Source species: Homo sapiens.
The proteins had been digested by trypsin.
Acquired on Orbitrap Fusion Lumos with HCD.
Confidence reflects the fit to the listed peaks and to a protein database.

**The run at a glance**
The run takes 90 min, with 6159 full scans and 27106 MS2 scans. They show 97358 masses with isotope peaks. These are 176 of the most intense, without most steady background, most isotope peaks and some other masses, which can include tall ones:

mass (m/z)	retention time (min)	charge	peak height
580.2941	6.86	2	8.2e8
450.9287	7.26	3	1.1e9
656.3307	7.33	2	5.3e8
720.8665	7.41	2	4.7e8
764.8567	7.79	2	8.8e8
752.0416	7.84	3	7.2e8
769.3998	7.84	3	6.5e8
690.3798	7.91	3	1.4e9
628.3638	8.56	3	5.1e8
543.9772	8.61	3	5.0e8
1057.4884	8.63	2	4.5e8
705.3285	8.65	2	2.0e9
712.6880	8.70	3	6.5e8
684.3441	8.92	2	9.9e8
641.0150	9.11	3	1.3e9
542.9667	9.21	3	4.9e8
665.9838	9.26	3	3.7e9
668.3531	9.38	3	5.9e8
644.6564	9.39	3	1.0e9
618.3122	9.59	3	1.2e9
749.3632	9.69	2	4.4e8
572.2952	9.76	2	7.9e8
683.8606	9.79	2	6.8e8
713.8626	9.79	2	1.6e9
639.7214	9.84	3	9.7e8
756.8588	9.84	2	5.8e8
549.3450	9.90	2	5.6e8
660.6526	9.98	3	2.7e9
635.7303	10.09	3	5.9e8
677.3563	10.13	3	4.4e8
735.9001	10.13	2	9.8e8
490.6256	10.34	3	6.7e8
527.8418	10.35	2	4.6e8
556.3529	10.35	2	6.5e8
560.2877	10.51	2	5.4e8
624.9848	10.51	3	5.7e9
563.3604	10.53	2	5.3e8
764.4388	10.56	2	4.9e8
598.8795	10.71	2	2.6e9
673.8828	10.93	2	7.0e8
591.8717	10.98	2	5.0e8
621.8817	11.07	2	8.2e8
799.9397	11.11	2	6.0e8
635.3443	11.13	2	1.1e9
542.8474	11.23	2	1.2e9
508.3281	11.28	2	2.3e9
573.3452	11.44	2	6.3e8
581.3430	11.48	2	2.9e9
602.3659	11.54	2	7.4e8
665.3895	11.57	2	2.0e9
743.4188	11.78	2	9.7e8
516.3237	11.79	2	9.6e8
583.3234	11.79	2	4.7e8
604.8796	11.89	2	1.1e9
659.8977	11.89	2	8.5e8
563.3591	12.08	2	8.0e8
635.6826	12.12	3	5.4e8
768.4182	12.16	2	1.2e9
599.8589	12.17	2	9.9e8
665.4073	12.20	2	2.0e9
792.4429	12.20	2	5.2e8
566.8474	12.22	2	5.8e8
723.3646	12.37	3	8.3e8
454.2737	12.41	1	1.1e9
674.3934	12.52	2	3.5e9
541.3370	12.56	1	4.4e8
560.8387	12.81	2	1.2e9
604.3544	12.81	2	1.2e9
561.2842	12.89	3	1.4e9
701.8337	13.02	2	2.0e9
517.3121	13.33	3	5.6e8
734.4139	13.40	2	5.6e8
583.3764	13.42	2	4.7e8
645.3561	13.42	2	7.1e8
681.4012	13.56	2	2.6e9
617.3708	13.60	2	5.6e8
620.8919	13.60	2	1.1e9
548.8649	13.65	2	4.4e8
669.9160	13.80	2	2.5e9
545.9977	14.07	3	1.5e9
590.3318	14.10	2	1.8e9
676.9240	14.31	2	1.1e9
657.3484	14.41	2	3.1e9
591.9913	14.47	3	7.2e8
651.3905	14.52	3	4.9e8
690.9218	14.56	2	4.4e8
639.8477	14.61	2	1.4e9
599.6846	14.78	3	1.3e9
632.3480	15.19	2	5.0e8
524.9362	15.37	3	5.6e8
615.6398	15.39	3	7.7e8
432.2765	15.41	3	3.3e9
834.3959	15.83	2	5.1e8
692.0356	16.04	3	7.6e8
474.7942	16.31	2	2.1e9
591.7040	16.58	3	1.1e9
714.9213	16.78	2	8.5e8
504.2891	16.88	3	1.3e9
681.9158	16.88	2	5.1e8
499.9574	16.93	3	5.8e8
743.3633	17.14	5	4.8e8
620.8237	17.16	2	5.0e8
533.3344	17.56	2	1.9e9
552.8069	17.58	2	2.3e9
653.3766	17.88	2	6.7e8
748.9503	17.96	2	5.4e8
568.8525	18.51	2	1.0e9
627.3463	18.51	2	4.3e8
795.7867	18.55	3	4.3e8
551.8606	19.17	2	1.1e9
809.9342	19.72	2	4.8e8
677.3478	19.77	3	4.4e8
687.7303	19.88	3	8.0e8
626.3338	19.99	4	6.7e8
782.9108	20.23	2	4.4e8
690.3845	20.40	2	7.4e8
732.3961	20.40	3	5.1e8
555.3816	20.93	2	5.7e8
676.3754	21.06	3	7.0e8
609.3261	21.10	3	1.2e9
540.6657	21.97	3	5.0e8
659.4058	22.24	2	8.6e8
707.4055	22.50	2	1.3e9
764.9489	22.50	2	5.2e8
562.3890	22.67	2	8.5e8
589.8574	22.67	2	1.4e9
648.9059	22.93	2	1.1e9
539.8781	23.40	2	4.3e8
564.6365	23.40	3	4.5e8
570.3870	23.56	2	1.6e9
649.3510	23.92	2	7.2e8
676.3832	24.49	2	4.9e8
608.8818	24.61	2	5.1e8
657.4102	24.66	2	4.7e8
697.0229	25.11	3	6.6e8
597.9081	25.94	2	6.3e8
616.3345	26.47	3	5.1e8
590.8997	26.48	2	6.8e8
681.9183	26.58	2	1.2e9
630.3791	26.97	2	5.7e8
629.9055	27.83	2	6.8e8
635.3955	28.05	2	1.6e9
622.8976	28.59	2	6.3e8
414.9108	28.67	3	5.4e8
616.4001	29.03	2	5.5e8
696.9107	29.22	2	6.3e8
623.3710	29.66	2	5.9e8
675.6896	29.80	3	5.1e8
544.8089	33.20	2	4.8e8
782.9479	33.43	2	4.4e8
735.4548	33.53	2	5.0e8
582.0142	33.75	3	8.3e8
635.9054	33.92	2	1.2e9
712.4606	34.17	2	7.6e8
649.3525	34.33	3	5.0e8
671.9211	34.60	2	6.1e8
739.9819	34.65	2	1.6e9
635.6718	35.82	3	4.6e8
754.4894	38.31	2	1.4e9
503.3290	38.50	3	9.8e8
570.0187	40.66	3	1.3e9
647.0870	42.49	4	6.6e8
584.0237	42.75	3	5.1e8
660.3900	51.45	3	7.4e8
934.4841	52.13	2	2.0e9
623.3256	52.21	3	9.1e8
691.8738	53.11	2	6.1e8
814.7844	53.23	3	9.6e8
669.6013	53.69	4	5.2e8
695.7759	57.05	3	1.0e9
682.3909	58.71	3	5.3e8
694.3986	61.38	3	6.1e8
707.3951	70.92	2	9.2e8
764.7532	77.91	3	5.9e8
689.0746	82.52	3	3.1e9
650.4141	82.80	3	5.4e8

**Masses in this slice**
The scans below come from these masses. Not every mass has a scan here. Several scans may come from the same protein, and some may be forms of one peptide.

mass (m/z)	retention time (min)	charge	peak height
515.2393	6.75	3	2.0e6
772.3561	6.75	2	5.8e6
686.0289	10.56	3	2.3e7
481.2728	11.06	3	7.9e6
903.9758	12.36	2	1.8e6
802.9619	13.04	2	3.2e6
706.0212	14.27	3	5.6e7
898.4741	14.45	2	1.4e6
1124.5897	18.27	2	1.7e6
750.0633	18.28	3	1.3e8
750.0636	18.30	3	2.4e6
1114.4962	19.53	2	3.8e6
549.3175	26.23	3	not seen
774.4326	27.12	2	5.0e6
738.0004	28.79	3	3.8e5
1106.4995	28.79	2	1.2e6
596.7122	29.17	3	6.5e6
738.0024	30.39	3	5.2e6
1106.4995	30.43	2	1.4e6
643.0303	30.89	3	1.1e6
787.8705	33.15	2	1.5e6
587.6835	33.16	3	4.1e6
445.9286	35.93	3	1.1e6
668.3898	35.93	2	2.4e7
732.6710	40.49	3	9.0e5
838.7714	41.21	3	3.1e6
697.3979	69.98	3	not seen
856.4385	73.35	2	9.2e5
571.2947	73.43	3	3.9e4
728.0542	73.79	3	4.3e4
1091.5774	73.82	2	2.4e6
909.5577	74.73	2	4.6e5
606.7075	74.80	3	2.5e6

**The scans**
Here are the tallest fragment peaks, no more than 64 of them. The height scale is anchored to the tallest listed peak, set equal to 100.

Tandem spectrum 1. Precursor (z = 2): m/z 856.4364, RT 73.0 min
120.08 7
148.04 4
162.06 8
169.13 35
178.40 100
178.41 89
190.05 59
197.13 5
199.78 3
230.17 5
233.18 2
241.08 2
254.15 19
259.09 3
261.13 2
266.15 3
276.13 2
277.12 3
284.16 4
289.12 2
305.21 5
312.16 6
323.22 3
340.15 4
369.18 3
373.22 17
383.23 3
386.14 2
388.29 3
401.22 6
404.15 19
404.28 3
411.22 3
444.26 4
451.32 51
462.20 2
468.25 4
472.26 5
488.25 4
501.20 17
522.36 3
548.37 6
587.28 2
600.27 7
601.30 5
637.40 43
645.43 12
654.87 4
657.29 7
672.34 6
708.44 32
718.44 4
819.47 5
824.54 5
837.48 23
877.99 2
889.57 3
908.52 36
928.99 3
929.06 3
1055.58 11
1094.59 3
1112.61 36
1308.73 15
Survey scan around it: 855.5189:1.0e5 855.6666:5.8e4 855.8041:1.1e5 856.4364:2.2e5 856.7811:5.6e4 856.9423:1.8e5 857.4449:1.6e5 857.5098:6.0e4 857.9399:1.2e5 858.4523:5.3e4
Suggested sequence: (ac)-M(ox)VDPVGFAEAWK(tmtpro)
How sure: 0.99
Fragment annotation: y1 at 451.32 | y2 at 637.40 | y3 at 708.44 | y4 at 837.48 | y5 at 908.52 | y6 at 1055.58 | y7 at 1112.61 | y9 at 1308.73 | y9++ at 654.87 | b1 at 190.05 | b2 at 289.12 | b3 at 404.15 | b4 at 501.20 | b5 at 600.27 | b6 at 657.29 | y4-H2O at 819.47 | y7-H2O at 1094.59 | b3-CH4SO at 340.15 | b3-H2O at 386.14 | a1 at 162.06 | a2 at 261.13 | PV-CO internal at 169.13 | PV internal at 197.13 | PVG internal at 254.15 | GFA internal at 276.13 | VDP internal at 312.16 | DPVG internal at 369.18 | PVGF internal at 401.22 | VDPV internal at 411.22 | PVGFA internal at 472.26 | PVGFAE internal at 601.30 | imm F at 120.08 | whole tag at 305.21

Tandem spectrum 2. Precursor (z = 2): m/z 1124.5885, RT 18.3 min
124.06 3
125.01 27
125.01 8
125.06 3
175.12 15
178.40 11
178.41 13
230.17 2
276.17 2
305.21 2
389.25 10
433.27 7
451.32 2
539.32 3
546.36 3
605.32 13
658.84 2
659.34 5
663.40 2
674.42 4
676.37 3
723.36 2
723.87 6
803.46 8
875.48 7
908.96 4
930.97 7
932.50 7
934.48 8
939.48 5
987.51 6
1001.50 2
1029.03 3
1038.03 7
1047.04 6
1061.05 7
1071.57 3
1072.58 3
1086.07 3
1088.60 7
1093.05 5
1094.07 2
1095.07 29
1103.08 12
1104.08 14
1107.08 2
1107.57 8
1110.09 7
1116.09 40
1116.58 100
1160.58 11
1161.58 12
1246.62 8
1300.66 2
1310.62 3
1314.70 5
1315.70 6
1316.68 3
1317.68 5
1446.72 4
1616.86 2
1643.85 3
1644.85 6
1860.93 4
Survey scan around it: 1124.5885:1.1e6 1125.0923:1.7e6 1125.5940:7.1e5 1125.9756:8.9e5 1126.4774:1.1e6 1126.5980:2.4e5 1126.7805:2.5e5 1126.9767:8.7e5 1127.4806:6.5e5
Suggested sequence: (tmtpro)-QLQEERPELSESELTR
How sure: 0.99
Fragment annotation: y1 at 175.12 | y2 at 276.17 | y3 at 389.25 | y5 at 605.32 | y8 at 934.48 | y10 at 1160.58 | y11 at 1316.68 | y11++ at 658.84 | y12++ at 723.36 | b1 at 433.27 | b2 at 546.36 | b3 at 674.42 | b4 at 803.46 | b5 at 932.50 | b6 at 1088.60 | b8 at 1314.70 | b11 at 1643.85 | b6-NH3 at 1071.57 | b15-NH3++ at 1029.03 | precursor-NH3++ at 1116.09 | whole tag at 305.21 | b6-NH3 isotope at 1072.58 | precursor-NH3++ isotope at 1116.58 | y10 isotope at 1161.58 | b8 isotope at 1315.70 | y11 isotope at 1317.68

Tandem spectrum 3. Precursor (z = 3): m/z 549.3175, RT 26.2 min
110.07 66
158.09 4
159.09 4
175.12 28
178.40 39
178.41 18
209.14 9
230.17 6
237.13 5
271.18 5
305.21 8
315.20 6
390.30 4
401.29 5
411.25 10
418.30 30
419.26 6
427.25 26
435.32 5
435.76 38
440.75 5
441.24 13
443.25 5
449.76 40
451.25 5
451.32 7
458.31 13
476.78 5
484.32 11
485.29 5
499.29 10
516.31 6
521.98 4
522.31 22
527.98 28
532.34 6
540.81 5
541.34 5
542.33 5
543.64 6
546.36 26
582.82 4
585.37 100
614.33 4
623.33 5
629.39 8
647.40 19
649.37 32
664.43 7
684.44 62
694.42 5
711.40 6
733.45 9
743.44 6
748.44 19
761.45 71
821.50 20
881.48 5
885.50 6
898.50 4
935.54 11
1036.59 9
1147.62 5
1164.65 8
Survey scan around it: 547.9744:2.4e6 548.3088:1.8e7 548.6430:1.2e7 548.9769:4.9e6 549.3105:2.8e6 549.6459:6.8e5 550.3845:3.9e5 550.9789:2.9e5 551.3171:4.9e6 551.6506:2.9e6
Suggested sequence: (tmtpro)-LQTNHVTM(ox)LLR
How sure: 0.99
Fragment annotation: y1 at 175.12 | y3 at 401.29 | y5 at 649.37 | y6 at 748.44 | y7 at 885.50 | y7++ at 443.25 | b1 at 418.30 | b2 at 546.36 | b3 at 647.40 | b4 at 761.45 | b5 at 898.50 | b5++ at 449.76 | b6++ at 499.29 | b8++ at 623.33 | y1-NH3 at 158.09 | y2-NH3 at 271.18 | y4-CH4SO at 484.32 | y5-CH4SO at 585.37 | y6-CH4SO at 684.44 | y7-CH4SO at 821.50 | y7-CH4SO++ at 411.25 | y8-CH4SO at 935.54 | y9-CH4SO at 1036.59 | y10-CH4SO at 1164.65 | b3-H2O at 629.39 | b4-H2O at 743.44 | b5-NH3 at 881.48 | b5-H2O++ at 440.75 | b5-NH3++ at 441.24 | b7-H2O++ at 540.81 | b8-H2O++ at 614.33 | a1 at 390.30 | a4 at 733.45 | precursor-CH4SO+++ at 527.98 | precursor-NH3+++ at 543.64 | HV-CO internal at 209.14 | HV internal at 237.13 | imm H at 110.07 | whole tag at 305.21

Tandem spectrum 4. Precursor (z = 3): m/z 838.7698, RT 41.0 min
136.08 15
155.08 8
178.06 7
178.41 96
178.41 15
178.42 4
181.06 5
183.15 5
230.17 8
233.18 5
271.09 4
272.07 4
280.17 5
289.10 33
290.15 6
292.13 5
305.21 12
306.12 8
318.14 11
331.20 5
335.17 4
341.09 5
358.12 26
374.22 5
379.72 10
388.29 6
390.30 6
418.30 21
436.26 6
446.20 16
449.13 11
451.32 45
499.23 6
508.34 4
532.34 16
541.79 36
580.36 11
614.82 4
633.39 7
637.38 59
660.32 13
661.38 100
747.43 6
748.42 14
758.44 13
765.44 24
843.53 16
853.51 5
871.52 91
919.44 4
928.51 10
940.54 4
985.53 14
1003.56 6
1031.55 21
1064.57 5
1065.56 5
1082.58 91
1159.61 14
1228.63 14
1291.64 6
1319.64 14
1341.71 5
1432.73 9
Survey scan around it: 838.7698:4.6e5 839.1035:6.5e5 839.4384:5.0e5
Suggested sequence: (tmtpro)-INEPIC(cam)QC(cam)LPGYQGEK(tmtpro)
How sure: 0.99
Fragment annotation: y1 at 451.32 | y2 at 580.36 | y3 at 637.38 | y4 at 765.44 | y5 at 928.51 | y6 at 985.53 | y7 at 1082.58 | y7++ at 541.79 | b1 at 418.30 | b2 at 532.34 | b3 at 661.38 | b4 at 758.44 | b5 at 871.52 | b6 at 1031.55 | b7 at 1159.61 | b8 at 1319.64 | b9 at 1432.73 | y4-H2O at 747.43 | y4-NH3 at 748.42 | y4-H2O++ at 374.22 | y7-H2O at 1064.57 | y7-NH3 at 1065.56 | b5-H2O at 853.51 | a1 at 390.30 | a3 at 633.39 | a5 at 843.53 | a6 at 1003.56 | a8 at 1291.64 | PG internal at 155.08 | C(cam)Q internal at 289.10 | YQ internal at 292.13 | PGY internal at 318.14 | PGYQ internal at 446.20 | C(cam)QC(cam) internal at 449.13 | PIC(cam)Q internal at 499.23 | imm Y at 136.08 | whole tag at 305.21

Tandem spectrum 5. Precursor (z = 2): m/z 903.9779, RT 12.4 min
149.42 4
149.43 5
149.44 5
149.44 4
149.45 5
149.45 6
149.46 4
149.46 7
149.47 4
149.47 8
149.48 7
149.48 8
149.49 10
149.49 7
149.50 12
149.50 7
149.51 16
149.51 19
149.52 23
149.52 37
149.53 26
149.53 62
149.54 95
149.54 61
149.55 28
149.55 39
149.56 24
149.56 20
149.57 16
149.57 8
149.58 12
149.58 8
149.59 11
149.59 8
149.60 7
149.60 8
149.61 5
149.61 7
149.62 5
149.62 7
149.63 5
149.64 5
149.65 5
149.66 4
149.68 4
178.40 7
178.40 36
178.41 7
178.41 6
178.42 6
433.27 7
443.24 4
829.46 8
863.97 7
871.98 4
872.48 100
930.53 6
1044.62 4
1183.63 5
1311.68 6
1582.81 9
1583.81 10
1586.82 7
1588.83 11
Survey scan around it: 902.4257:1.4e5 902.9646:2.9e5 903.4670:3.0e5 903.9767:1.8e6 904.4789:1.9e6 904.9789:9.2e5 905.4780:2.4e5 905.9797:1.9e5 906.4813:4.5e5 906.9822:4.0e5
Suggested sequence: (tmtpro)-QQAANLIQEM(ox)GQR
How sure: 0.60
Fragment annotation: b1 at 433.27 | b6 at 930.53 | y4-CH4SO at 443.24 | precursor-CH4SO++ at 871.98

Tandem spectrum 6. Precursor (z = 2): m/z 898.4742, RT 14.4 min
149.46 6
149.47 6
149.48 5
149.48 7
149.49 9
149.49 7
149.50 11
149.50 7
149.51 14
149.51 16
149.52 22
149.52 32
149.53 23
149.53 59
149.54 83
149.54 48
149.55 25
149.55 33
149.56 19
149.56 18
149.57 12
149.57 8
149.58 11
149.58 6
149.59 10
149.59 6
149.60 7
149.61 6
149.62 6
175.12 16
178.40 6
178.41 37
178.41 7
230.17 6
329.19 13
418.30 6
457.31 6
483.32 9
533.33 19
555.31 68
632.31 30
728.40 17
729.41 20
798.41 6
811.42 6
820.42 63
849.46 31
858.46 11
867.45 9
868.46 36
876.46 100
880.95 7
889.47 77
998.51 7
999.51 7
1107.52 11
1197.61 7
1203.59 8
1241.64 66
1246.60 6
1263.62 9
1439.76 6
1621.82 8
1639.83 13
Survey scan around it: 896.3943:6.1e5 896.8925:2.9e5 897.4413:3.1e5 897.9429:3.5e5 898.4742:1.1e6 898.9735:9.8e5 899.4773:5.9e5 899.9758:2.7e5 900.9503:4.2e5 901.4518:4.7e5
Suggested sequence: unassigned

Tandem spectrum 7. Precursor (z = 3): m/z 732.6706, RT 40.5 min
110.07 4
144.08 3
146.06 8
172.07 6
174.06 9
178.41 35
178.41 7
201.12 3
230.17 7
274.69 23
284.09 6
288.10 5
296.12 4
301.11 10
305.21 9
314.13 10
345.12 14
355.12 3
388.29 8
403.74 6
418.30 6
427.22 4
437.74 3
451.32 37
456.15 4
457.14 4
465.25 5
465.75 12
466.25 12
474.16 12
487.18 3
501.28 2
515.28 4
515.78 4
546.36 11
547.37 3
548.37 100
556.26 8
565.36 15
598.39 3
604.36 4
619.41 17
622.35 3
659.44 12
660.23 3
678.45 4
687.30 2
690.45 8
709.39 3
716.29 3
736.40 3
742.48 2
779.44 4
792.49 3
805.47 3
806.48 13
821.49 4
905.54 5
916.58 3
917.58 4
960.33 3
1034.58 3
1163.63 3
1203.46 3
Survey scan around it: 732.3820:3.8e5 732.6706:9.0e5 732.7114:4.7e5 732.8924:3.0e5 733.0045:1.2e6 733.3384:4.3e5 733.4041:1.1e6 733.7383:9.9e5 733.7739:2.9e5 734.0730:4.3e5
Suggested sequence: (ac)-MNGEADC(cam)PTDLEMAAPK(tmtpro)
How sure: 0.99
Fragment annotation: y1 at 451.32 | y2 at 548.37 | y2++ at 274.69 | y3 at 619.41 | y4 at 690.45 | y5 at 821.49 | b1 at 174.06 | b2 at 288.10 | b3 at 345.12 | b4 at 474.16 | b6 at 660.23 | b4-H2O at 456.15 | b4-NH3 at 457.14 | a1 at 146.06 | NG-CO internal at 144.08 | NG internal at 172.07 | PTD-H2O internal at 296.12 | NGE internal at 301.11 | PTD internal at 314.13 | PTDL internal at 427.22 | PTDLE internal at 556.26 | PTDLEM internal at 687.30 | whole tag at 305.21

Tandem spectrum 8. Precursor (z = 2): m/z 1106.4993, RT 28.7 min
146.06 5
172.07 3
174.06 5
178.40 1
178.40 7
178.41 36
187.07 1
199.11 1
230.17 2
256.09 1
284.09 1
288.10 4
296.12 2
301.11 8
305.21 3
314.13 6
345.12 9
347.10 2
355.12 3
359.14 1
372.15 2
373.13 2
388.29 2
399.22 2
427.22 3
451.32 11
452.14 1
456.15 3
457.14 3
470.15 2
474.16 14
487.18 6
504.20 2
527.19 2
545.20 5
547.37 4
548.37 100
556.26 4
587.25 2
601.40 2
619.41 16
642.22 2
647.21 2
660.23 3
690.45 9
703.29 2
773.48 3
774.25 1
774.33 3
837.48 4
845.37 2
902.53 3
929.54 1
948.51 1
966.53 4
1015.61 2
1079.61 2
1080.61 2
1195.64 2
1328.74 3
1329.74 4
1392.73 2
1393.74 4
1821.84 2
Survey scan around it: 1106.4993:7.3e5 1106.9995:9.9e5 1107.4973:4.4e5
Compared with scan 7, the neutral mass is about 15.99 Da heavier. Shared peaks include that scan's b2, b3, b4, b6, y1, y2, y3 and y4. Moved by the same mass: scan 7's y5 to 837.48.
Suggested sequence: (ac)-MNGEADC(cam)PTDLEM(ox)AAPK(tmtpro)
How sure: 0.99
Fragment annotation: y1 at 451.32 | y2 at 548.37 | y3 at 619.41 | y4 at 690.45 | y5 at 837.48 | y6 at 966.53 | y7 at 1079.61 | y10 at 1392.73 | b1 at 174.06 | b2 at 288.10 | b3 at 345.12 | b4 at 474.16 | b5 at 545.20 | b6 at 660.23 | y3-H2O at 601.40 | y5-CH4SO at 773.48 | y6-CH4SO at 902.53 | y6-H2O at 948.51 | y7-CH4SO at 1015.61 | y10-CH4SO at 1328.74 | b4-H2O at 456.15 | b4-NH3 at 457.14 | b5-H2O at 527.19 | b6-H2O at 642.22 | a1 at 146.06 | NG internal at 172.07 | GE internal at 187.07 | PT internal at 199.11 | PTD-H2O internal at 296.12 | NGE internal at 301.11 | PTD internal at 314.13 | ADC(cam) internal at 347.10 | C(cam)PT internal at 359.14 | NGEA internal at 372.15 | GEAD internal at 373.13 | PTDL internal at 427.22 | PTDLE internal at 556.26 | PTDLEM(ox) internal at 703.29 | whole tag at 305.21 | y7 isotope at 1080.61 | y10-CH4SO isotope at 1329.74

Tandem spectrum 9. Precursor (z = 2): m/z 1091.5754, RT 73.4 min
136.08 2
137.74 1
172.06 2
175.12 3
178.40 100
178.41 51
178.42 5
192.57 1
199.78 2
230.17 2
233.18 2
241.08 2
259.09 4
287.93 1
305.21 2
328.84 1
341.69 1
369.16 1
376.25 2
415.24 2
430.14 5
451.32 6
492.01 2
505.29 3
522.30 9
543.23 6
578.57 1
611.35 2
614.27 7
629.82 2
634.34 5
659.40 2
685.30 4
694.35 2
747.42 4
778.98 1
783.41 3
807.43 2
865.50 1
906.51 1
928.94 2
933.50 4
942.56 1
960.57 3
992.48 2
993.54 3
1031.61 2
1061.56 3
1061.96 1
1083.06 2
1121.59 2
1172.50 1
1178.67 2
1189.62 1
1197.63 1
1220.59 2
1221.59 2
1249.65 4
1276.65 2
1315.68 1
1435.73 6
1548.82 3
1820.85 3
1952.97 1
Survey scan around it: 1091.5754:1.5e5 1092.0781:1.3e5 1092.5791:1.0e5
Suggested sequence: (tmtpro)-AEEIWQQSVIGDYLAR
How sure: 0.99
Fragment annotation: y1 at 175.12 | y4 at 522.30 | y6 at 694.35 | y7 at 807.43 | y8 at 906.51 | y9 at 993.54 | y10 at 1121.59 | y11 at 1249.65 | y12 at 1435.73 | y13 at 1548.82 | b1 at 376.25 | b2 at 505.29 | b3 at 634.34 | b4 at 747.42 | b5 at 933.50 | b6 at 1061.56 | b7 at 1189.62 | b8 at 1276.65 | precursor-NH3++ at 1083.06 | imm Y at 136.08 | whole tag at 305.21

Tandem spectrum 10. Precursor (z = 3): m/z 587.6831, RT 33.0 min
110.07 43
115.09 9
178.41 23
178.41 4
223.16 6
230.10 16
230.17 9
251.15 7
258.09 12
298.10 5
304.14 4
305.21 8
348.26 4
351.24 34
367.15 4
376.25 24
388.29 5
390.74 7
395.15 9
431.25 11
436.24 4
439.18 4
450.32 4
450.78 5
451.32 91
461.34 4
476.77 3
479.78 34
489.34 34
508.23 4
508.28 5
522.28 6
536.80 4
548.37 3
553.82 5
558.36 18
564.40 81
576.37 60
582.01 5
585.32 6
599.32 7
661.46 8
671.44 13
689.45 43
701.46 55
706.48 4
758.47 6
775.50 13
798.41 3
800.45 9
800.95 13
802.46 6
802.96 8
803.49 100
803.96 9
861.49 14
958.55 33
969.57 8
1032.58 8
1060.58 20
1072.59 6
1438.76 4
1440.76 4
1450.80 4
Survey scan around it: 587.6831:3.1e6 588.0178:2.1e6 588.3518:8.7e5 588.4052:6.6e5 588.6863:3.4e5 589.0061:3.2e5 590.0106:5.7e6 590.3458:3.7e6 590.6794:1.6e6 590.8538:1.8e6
Suggested sequence: (tmtpro)-AISLNPC(cam)HLK(tmtpro)
How sure: 0.99
Fragment annotation: y1 at 451.32 | y2 at 564.40 | y3 at 701.46 | y3++ at 351.24 | y4 at 861.49 | y4++ at 431.25 | y5 at 958.55 | y5++ at 479.78 | y6 at 1072.59 | y6++ at 536.80 | b1 at 376.25 | b2 at 489.34 | b3 at 576.37 | b4 at 689.45 | b5 at 803.49 | b7 at 1060.58 | b8++ at 599.32 | b3-H2O at 558.36 | b4-H2O at 671.44 | a1 at 348.26 | a2 at 461.34 | a3 at 548.37 | a4 at 661.46 | a5 at 775.50 | a7 at 1032.58 | precursor-NH3+++ at 582.01 | HL-CO internal at 223.16 | PC(cam)-CO internal at 230.10 | HL internal at 251.15 | PC(cam) internal at 258.09 | C(cam)H internal at 298.10 | PC(cam)H internal at 395.15 | PC(cam)HL internal at 508.23 | imm H at 110.07 | whole tag at 305.21

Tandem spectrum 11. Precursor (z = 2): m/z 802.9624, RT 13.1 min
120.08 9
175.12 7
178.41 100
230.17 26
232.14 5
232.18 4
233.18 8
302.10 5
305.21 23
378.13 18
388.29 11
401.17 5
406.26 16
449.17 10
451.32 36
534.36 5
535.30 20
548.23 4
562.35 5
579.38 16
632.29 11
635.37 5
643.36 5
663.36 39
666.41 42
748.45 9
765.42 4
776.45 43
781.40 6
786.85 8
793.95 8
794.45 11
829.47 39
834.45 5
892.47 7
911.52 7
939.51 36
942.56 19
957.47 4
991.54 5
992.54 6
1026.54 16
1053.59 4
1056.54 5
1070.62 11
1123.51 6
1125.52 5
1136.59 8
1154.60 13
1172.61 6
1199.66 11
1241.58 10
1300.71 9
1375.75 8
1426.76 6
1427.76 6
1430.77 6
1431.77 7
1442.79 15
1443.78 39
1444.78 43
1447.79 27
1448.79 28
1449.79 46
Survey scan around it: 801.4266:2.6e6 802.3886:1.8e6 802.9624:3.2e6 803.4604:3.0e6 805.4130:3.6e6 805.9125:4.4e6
Suggested sequence: (tmtpro)-TEQLYSQK(tmtpro)
How sure: 0.99
Fragment annotation: y1 at 451.32 | y2 at 579.38 | y3 at 666.41 | y4 at 829.47 | y5 at 942.56 | y6 at 1070.62 | y7 at 1199.66 | b1 at 406.26 | b2 at 535.30 | b3 at 663.36 | b4 at 776.45 | b5 at 939.51 | b6 at 1026.54 | b7 at 1154.60 | y2-NH3 at 562.35 | y6-NH3 at 1053.59 | b7-H2O at 1136.59 | a3 at 635.37 | a4 at 748.45 | a5 at 911.52 | precursor-H2O++ at 793.95 | precursor-NH3++ at 794.45 | whole tag at 305.21

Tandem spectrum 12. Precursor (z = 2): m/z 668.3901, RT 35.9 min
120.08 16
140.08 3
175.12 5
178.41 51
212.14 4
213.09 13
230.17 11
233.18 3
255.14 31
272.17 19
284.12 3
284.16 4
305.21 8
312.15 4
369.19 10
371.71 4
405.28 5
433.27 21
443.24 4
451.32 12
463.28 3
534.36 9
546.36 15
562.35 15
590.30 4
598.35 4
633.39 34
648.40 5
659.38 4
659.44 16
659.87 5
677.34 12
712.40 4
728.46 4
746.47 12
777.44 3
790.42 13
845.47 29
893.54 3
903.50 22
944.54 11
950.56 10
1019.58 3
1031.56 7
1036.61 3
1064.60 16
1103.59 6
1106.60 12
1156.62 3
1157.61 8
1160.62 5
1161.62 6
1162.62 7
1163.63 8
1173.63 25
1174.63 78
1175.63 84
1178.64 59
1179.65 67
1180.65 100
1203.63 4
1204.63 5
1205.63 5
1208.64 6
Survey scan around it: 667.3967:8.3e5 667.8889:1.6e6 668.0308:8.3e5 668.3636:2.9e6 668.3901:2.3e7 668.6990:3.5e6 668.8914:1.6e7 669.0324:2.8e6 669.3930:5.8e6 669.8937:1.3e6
Suggested sequence: (tmtpro)-QLLSFGNPR
How sure: 0.99
Fragment annotation: y1 at 175.12 | y2 at 272.17 | y4 at 443.24 | y5 at 590.30 | y6 at 677.34 | y7 at 790.42 | y8 at 903.50 | b1 at 433.27 | b2 at 546.36 | b3 at 659.44 | b4 at 746.47 | b5 at 893.54 | b6 at 950.56 | b7 at 1064.60 | y2-NH3 at 255.14 | y3-NH3 at 369.19 | b4-H2O at 728.46 | a1 at 405.28 | a7 at 1036.61 | precursor-H2O++ at 659.38 | precursor-NH3++ at 659.87 | imm F at 120.08 | whole tag at 305.21

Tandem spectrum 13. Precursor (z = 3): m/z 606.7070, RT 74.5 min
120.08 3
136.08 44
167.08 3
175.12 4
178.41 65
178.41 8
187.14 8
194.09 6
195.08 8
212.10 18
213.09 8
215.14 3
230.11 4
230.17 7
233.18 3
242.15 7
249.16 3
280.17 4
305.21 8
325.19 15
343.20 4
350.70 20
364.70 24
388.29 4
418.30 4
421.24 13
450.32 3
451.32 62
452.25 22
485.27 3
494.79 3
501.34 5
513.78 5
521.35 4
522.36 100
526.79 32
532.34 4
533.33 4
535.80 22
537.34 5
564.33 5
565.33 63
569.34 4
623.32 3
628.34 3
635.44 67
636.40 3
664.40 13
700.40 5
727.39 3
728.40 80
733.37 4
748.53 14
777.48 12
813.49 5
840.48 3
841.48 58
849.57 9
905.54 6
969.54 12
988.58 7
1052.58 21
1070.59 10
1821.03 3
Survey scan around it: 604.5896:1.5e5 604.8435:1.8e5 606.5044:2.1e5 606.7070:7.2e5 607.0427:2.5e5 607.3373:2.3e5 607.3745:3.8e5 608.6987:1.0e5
Suggested sequence: (tmtpro)-M(ox)IYLQTLLAK(tmtpro)
How sure: 0.99
Fragment annotation: y1 at 451.32 | y2 at 522.36 | y3 at 635.44 | y4 at 748.53 | y5 at 849.57 | b1 at 452.25 | b2 at 565.33 | b3 at 728.40 | b4 at 841.48 | b5 at 969.54 | b6 at 1070.59 | b2-CH4SO at 501.34 | b3-CH4SO at 664.40 | b4-CH4SO at 777.48 | b5-CH4SO at 905.54 | b6-H2O at 1052.58 | a2 at 537.34 | a3 at 700.40 | a4 at 813.49 | TL-CO internal at 187.14 | QT-H2O internal at 212.10 | TL internal at 215.14 | QT internal at 230.11 | LQ internal at 242.15 | LQT-H2O internal at 325.19 | LQT internal at 343.20 | imm Y at 136.08 | whole tag at 305.21

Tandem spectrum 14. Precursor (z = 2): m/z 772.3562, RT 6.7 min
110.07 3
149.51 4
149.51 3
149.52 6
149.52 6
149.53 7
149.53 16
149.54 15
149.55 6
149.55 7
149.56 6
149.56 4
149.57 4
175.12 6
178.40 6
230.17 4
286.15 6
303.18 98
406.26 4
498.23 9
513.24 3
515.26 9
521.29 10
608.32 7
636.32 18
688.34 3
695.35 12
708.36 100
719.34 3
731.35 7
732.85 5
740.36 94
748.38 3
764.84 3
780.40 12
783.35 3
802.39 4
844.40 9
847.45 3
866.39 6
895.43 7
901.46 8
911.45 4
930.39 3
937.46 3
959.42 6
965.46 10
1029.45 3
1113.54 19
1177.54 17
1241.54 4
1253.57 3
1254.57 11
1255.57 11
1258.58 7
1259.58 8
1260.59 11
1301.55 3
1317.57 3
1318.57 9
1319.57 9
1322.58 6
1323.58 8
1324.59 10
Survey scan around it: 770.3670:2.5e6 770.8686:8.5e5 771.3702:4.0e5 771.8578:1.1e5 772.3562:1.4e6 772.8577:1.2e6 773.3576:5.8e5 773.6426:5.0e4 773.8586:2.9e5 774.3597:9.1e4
Suggested sequence: (tmtpro)-TDDM(ox)M(ox)VPDQR
How sure: 0.99
Fragment annotation: y1 at 175.12 | y2 at 303.18 | y4 at 515.26 | b1 at 406.26 | b2 at 521.29 | b3 at 636.32 | b4 at 783.35 | b5 at 930.39 | b6 at 1029.45 | b8 at 1241.54 | y2-NH3 at 286.15 | y4-NH3 at 498.23 | y7-CH4SO at 844.40 | y8-CH4SO at 959.42 | b5-CH4SO at 866.39 | b6-CH4SO at 965.46 | b8-CH4SO at 1177.54 | a3 at 608.32 | precursor-CH4SO++ at 740.36

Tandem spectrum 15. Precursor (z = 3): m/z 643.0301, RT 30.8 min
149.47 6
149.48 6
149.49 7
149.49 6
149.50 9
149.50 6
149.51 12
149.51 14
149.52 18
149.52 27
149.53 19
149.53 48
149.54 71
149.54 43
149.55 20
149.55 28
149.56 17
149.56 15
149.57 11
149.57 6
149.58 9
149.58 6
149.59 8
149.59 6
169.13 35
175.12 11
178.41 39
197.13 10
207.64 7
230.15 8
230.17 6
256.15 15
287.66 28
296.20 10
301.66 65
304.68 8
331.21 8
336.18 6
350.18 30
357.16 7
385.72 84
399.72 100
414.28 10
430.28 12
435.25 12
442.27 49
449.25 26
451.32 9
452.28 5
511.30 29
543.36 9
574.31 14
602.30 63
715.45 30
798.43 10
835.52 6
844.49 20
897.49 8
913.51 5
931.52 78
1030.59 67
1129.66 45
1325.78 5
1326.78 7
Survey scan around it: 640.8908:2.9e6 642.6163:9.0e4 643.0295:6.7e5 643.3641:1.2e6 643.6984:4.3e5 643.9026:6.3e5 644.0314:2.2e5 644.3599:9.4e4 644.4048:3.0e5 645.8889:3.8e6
Suggested sequence: (tmtpro)-HC(cam)PVVVSEATIVGVR
How sure: 0.99
Fragment annotation: y1 at 175.12 | y3 at 331.21 | y4 at 430.28 | y5 at 543.36 | y7 at 715.45 | y8 at 844.49 | y9 at 931.52 | y10 at 1030.59 | y11 at 1129.66 | y13 at 1325.78 | b1 at 442.27 | b2 at 602.30 | b2++ at 301.66 | b3++ at 350.18 | b4 at 798.43 | b4++ at 399.72 | b5 at 897.49 | b5++ at 449.25 | y9-H2O at 913.51 | a1 at 414.28 | a2 at 574.31 | PV-CO internal at 169.13 | PV internal at 197.13 | PVV internal at 296.20 | C(cam)PV internal at 357.16 | y13 isotope at 1326.78

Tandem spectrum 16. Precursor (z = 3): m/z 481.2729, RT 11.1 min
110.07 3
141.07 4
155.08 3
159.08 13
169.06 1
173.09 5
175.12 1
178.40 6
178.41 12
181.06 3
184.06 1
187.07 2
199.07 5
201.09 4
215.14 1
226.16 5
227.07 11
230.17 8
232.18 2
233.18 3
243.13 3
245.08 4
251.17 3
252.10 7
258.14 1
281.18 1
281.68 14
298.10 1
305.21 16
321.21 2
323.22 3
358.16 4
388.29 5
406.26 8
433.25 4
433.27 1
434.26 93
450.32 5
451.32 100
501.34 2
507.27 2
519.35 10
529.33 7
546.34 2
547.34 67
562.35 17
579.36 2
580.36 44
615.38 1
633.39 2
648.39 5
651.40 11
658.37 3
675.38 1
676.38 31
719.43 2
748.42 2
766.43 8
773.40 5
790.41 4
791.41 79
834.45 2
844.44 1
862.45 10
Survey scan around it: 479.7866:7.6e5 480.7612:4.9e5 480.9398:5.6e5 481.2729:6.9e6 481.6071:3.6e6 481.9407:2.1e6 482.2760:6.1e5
Suggested sequence: (tmtpro)-EIEDAEK(tmtpro)
How sure: 0.50
Could also be: (tmtpro)-ELEDAEK(tmtpro), 0.50
I/L variants: identical fragment masses.
Fragment annotation, taking the likeliest candidate: y1 at 451.32 | y1++ at 226.16 | y2 at 580.36 | y3 at 651.40 | y4 at 766.43 | b1 at 434.26 | b2 at 547.34 | b3 at 676.38 | b4 at 791.41 | b5 at 862.45 | y2-H2O at 562.35 | y2-H2O++ at 281.68 | y3-H2O at 633.39 | y4-H2O at 748.42 | b2-H2O at 529.33 | b3-H2O at 658.37 | b4-H2O at 773.40 | b5-H2O at 844.44 | a1 at 406.26 | a2 at 519.35 | a3 at 648.39 | a5 at 834.45 | DA-CO internal at 159.08 | AE-CO internal at 173.09 | DA internal at 187.07 | AE internal at 201.09 | IE-CO internal at 215.14 | ED-H2O internal at 227.07 | IE internal at 243.13 | ED internal at 245.08 | IED internal at 358.16 | whole tag at 305.21

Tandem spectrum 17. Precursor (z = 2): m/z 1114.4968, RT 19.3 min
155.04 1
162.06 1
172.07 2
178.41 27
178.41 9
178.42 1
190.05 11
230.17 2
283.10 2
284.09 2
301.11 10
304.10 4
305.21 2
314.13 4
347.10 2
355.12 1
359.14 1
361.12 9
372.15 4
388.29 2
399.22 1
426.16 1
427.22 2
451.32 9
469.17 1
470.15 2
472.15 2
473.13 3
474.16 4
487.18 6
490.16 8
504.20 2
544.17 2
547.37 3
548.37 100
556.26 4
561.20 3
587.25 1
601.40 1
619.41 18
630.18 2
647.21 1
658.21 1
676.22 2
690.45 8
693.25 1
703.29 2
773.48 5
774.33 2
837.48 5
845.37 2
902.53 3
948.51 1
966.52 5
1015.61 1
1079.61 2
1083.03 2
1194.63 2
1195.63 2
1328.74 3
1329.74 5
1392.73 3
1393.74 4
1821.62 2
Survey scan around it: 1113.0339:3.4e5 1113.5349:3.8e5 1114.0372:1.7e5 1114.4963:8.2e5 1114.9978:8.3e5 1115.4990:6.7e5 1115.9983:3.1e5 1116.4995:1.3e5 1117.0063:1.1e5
Compared with scan 8, this peptide measures about 15.99 Da heavier. The peaks in common include scan 8's y1, y2, y3, y4, y5, y6, y7 and y10. Shifted by that mass: that scan's b1 to 190.05, b2 to 304.10, b3 to 361.12, b4 to 490.16, b5 to 561.20.
Suggested sequence: (ac)-M(ox)NGEADC(cam)PTDLEM(ox)AAPK(tmtpro)
How sure: 0.99
Fragment annotation: y1 at 451.32 | y2 at 548.37 | y3 at 619.41 | y4 at 690.45 | y5 at 837.48 | y6 at 966.52 | y7 at 1079.61 | y8 at 1194.63 | y10 at 1392.73 | b1 at 190.05 | b2 at 304.10 | b3 at 361.12 | b4 at 490.16 | b5 at 561.20 | b6 at 676.22 | y3-H2O at 601.40 | y5-CH4SO at 773.48 | y6-CH4SO at 902.53 | y6-H2O at 948.51 | y7-CH4SO at 1015.61 | y10-CH4SO at 1328.74 | b4-CH4SO at 426.16 | b4-H2O at 472.15 | b4-NH3 at 473.13 | b5-NH3 at 544.17 | b6-H2O at 658.21 | a1 at 162.06 | NG internal at 172.07 | NGE-H2O internal at 283.10 | NGE internal at 301.11 | PTD internal at 314.13 | ADC(cam) internal at 347.10 | C(cam)PT internal at 359.14 | NGEA internal at 372.15 | PTDL internal at 427.22 | DC(cam)PT internal at 474.16 | PTDLE internal at 556.26 | PTDLEM(ox) internal at 703.29 | whole tag at 305.21 | y8 isotope at 1195.63 | y10-CH4SO isotope at 1329.74 | y10 isotope at 1393.74

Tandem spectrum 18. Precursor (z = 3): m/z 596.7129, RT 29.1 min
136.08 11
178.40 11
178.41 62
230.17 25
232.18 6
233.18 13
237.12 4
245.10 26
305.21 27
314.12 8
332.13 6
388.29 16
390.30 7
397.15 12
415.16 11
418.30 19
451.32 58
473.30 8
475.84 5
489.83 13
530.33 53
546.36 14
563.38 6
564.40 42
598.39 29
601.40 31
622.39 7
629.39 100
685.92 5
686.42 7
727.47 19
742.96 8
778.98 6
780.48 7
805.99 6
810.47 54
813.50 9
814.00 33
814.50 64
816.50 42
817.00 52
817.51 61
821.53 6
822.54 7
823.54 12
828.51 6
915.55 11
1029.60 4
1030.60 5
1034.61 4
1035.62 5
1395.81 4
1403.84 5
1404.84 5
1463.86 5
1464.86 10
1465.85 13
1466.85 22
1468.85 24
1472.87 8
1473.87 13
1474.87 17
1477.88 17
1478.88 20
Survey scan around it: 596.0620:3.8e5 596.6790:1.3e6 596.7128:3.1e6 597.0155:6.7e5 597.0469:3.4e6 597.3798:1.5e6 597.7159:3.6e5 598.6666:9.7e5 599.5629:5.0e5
Suggested sequence: (tmtpro)-LQK(tmtpro)PDFK(tmtpro)
How sure: 0.99
Fragment annotation: y1 at 451.32 | y2 at 598.39 | y4 at 810.47 | y6++ at 685.92 | b1 at 418.30 | b2 at 546.36 | b3++ at 489.83 | a1 at 390.30 | whole tag at 305.21 | y6++ isotope at 686.42

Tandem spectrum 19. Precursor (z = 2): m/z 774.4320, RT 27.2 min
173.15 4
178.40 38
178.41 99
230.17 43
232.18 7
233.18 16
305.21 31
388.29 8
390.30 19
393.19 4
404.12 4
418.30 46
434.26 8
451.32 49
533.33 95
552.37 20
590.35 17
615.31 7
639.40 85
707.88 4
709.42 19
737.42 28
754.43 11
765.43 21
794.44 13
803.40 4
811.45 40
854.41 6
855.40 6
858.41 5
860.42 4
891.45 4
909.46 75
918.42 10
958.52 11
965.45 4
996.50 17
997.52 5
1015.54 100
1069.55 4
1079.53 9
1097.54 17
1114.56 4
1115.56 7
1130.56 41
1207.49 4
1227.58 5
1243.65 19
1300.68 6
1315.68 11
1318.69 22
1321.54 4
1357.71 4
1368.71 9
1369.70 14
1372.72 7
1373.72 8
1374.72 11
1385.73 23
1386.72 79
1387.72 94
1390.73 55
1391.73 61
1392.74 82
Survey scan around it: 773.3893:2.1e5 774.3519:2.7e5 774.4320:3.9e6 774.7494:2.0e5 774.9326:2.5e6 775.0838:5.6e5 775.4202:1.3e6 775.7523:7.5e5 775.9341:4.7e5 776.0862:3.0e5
Suggested sequence: (tmtpro)-LDGFGDSTK(tmtpro)
How sure: 0.99
Fragment annotation: y1 at 451.32 | y2 at 552.37 | y3 at 639.40 | y4 at 754.43 | y5 at 811.45 | y6 at 958.52 | y7 at 1015.54 | y8 at 1130.56 | b1 at 418.30 | b2 at 533.33 | b3 at 590.35 | b4 at 737.42 | b5 at 794.44 | b6 at 909.46 | b7 at 996.50 | b8 at 1097.54 | y7-H2O at 997.52 | b6-H2O at 891.45 | b8-H2O at 1079.53 | a1 at 390.30 | a4 at 709.42 | a8 at 1069.55 | precursor-H2O++ at 765.43 | whole tag at 305.21

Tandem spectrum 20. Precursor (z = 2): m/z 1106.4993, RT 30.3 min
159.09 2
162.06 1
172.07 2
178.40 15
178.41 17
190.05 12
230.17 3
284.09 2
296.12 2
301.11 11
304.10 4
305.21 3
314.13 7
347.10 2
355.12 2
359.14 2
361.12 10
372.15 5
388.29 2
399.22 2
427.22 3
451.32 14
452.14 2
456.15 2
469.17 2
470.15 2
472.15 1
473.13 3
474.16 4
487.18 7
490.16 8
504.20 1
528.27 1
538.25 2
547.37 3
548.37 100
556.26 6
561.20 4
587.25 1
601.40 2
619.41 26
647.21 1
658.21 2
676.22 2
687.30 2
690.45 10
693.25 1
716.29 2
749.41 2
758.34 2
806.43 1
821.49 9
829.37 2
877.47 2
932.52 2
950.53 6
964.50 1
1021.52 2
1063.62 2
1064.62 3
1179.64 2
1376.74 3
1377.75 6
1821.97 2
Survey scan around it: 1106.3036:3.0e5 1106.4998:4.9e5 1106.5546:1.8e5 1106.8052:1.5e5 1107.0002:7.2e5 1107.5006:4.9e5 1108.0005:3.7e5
The same precursor as scan 8, but 2 min later. A modification may sit on another residue here, which would move the fragments between the two sites. The peaks in common include scan 8's y1, y2, y3 and y4.
Suggested sequence: (ac)-M(ox)NGEADC(cam)PTDLEMAAPK(tmtpro)
How sure: 0.99
Fragment annotation: y1 at 451.32 | y2 at 548.37 | y3 at 619.41 | y4 at 690.45 | y5 at 821.49 | y6 at 950.53 | y7 at 1063.62 | y10 at 1376.74 | b1 at 190.05 | b2 at 304.10 | b3 at 361.12 | b4 at 490.16 | b5 at 561.20 | b6 at 676.22 | y3-H2O at 601.40 | y6-H2O at 932.52 | b4-H2O at 472.15 | b4-NH3 at 473.13 | b6-H2O at 658.21 | a1 at 162.06 | NG internal at 172.07 | PTD-H2O internal at 296.12 | NGE internal at 301.11 | PTD internal at 314.13 | ADC(cam) internal at 347.10 | C(cam)PT internal at 359.14 | NGEA internal at 372.15 | PTDL internal at 427.22 | DC(cam)PT internal at 474.16 | PTDLE internal at 556.26 | PTDLEM internal at 687.30 | whole tag at 305.21 | y7 isotope at 1064.62

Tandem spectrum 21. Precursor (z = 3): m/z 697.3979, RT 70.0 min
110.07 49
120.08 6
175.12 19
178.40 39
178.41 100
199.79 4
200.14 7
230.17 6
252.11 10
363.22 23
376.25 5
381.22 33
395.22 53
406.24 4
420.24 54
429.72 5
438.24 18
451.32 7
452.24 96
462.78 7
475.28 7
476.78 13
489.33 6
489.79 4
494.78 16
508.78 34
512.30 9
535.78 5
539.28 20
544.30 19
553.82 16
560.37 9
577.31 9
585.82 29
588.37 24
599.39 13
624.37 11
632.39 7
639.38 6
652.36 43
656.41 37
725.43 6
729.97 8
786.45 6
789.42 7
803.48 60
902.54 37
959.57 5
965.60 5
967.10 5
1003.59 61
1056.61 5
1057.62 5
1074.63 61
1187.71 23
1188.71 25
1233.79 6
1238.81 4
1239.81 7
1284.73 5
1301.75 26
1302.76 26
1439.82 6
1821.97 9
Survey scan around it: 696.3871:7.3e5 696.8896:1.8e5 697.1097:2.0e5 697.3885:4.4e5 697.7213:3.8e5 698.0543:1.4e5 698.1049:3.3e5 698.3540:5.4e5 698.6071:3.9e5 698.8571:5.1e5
Suggested sequence: (tmtpro)-M(ox)SLHNLATVFGPTLLR
How sure: 0.99
Fragment annotation: y1 at 175.12 | y5 at 599.39 | y6 at 656.41 | y7 at 803.48 | y8 at 902.54 | y9 at 1003.59 | y10 at 1074.63 | y11 at 1187.71 | y12 at 1301.75 | b2 at 539.28 | b3 at 652.36 | b4 at 789.42 | b4++ at 395.22 | b5++ at 452.24 | b6++ at 508.78 | b7++ at 544.30 | y6-NH3 at 639.38 | y7-NH3 at 786.45 | y10-H2O at 1056.61 | y12-NH3 at 1284.73 | b2-CH4SO at 475.28 | b3-CH4SO at 588.37 | b4-CH4SO at 725.43 | b7-NH3++ at 535.78 | b8-H2O++ at 585.82 | a3 at 624.37 | HN internal at 252.11 | imm H at 110.07 | imm F at 120.08 | y10-H2O isotope at 1057.62 | y11 isotope at 1188.71 | y12 isotope at 1302.76

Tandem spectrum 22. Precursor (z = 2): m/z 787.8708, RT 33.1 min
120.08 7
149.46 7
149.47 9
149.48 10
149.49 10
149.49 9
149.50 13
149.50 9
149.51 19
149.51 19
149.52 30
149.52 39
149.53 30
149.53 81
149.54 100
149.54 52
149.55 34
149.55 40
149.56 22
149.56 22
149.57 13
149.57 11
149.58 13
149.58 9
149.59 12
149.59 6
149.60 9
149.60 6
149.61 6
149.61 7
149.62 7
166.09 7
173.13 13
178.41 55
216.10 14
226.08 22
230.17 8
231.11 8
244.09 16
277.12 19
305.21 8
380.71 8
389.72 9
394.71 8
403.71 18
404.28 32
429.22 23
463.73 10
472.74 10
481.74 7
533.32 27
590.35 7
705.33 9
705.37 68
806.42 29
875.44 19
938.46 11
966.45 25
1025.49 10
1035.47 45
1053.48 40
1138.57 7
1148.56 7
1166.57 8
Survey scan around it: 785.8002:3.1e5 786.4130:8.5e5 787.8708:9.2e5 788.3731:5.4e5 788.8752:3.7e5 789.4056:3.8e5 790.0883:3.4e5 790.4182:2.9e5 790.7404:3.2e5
Suggested sequence: no peptide assigned

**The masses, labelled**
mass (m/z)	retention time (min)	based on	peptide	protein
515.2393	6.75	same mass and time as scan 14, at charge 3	(tmtpro)-TDDM(ox)M(ox)VPDQR	ARID1B
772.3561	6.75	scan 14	(tmtpro)-TDDM(ox)M(ox)VPDQR	ARID1B
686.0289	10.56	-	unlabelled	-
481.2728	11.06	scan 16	(tmtpro)-EIEDAEK(tmtpro) (I or L uncertain)	AHCYL1 (or a close relative)
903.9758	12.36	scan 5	(tmtpro)-QQAANLIQEM(ox)GQR (uncertain)	CCNT2, if the peptide is right
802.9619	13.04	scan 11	(tmtpro)-TEQLYSQK(tmtpro)	CCNT2
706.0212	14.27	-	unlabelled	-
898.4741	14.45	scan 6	unlabelled	-
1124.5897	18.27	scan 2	(tmtpro)-QLQEERPELSESELTR	UBTF
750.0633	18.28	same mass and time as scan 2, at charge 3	(tmtpro)-QLQEERPELSESELTR	UBTF
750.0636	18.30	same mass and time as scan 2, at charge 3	(tmtpro)-QLQEERPELSESELTR	UBTF
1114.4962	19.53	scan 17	(ac)-M(ox)NGEADC(cam)PTDLEM(ox)AAPK(tmtpro)	UBTF
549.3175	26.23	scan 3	(tmtpro)-LQTNHVTM(ox)LLR	NEMF
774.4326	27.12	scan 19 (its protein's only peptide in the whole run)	(tmtpro)-LDGFGDSTK(tmtpro)	ZWILCH (rests on one peptide)
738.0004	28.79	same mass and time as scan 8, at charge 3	(ac)-MNGEADC(cam)PTDLEM(ox)AAPK(tmtpro)	UBTF
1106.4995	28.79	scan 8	(ac)-MNGEADC(cam)PTDLEM(ox)AAPK(tmtpro)	UBTF
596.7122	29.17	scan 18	(tmtpro)-LQK(tmtpro)PDFK(tmtpro)	NEMF
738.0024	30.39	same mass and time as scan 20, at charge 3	(ac)-M(ox)NGEADC(cam)PTDLEMAAPK(tmtpro)	UBTF
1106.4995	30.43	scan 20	(ac)-M(ox)NGEADC(cam)PTDLEMAAPK(tmtpro)	UBTF
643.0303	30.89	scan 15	(tmtpro)-HC(cam)PVVVSEATIVGVR	BCR
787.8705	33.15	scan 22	unlabelled	-
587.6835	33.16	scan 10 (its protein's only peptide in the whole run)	(tmtpro)-AISLNPC(cam)HLK(tmtpro)	WDTC1 (rests on one peptide)
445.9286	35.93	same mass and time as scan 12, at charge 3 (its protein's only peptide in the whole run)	(tmtpro)-QLLSFGNPR	FYN (rests on one peptide)
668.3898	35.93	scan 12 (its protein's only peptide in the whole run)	(tmtpro)-QLLSFGNPR	FYN (rests on one peptide)
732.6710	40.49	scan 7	(ac)-MNGEADC(cam)PTDLEMAAPK(tmtpro)	UBTF
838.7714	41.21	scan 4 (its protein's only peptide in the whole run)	(tmtpro)-INEPIC(cam)QC(cam)LPGYQGEK(tmtpro)	SLIT2 (rests on one peptide)
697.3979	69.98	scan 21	(tmtpro)-M(ox)SLHNLATVFGPTLLR	BCR (or a close relative)
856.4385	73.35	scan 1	(ac)-M(ox)VDPVGFAEAWK(tmtpro)	BCR
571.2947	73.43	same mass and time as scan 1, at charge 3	(ac)-M(ox)VDPVGFAEAWK(tmtpro)	BCR
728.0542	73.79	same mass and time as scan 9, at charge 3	(tmtpro)-AEEIWQQSVIGDYLAR	UBTF
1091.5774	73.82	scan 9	(tmtpro)-AEEIWQQSVIGDYLAR	UBTF
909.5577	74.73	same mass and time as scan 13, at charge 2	(tmtpro)-M(ox)IYLQTLLAK(tmtpro)	BCR
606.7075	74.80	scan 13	(tmtpro)-M(ox)IYLQTLLAK(tmtpro)	BCR

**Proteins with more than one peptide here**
- Scans 1, 13, 15 and 21: 4 peptides of Breakpoint cluster region protein (BCR, P11274). These scans cover residues 1-12, 56-65, 394-408 and 1198-1213 of its 1271 residues. 1 of the peptides could also come from a close relative.
- Scans 2, 7, 8, 9, 17 and 20: 3 peptides of Nucleolar transcription factor 1 (UBTF, P17480). These scans cover residues 1-17, 424-439 and 488-503 of its 764 residues.
- Scans 3 and 18: 2 peptides of Ribosome quality control complex subunit NEMF (NEMF, O60524). These scans cover residues 41-47 and 401-411 of its 1076 residues.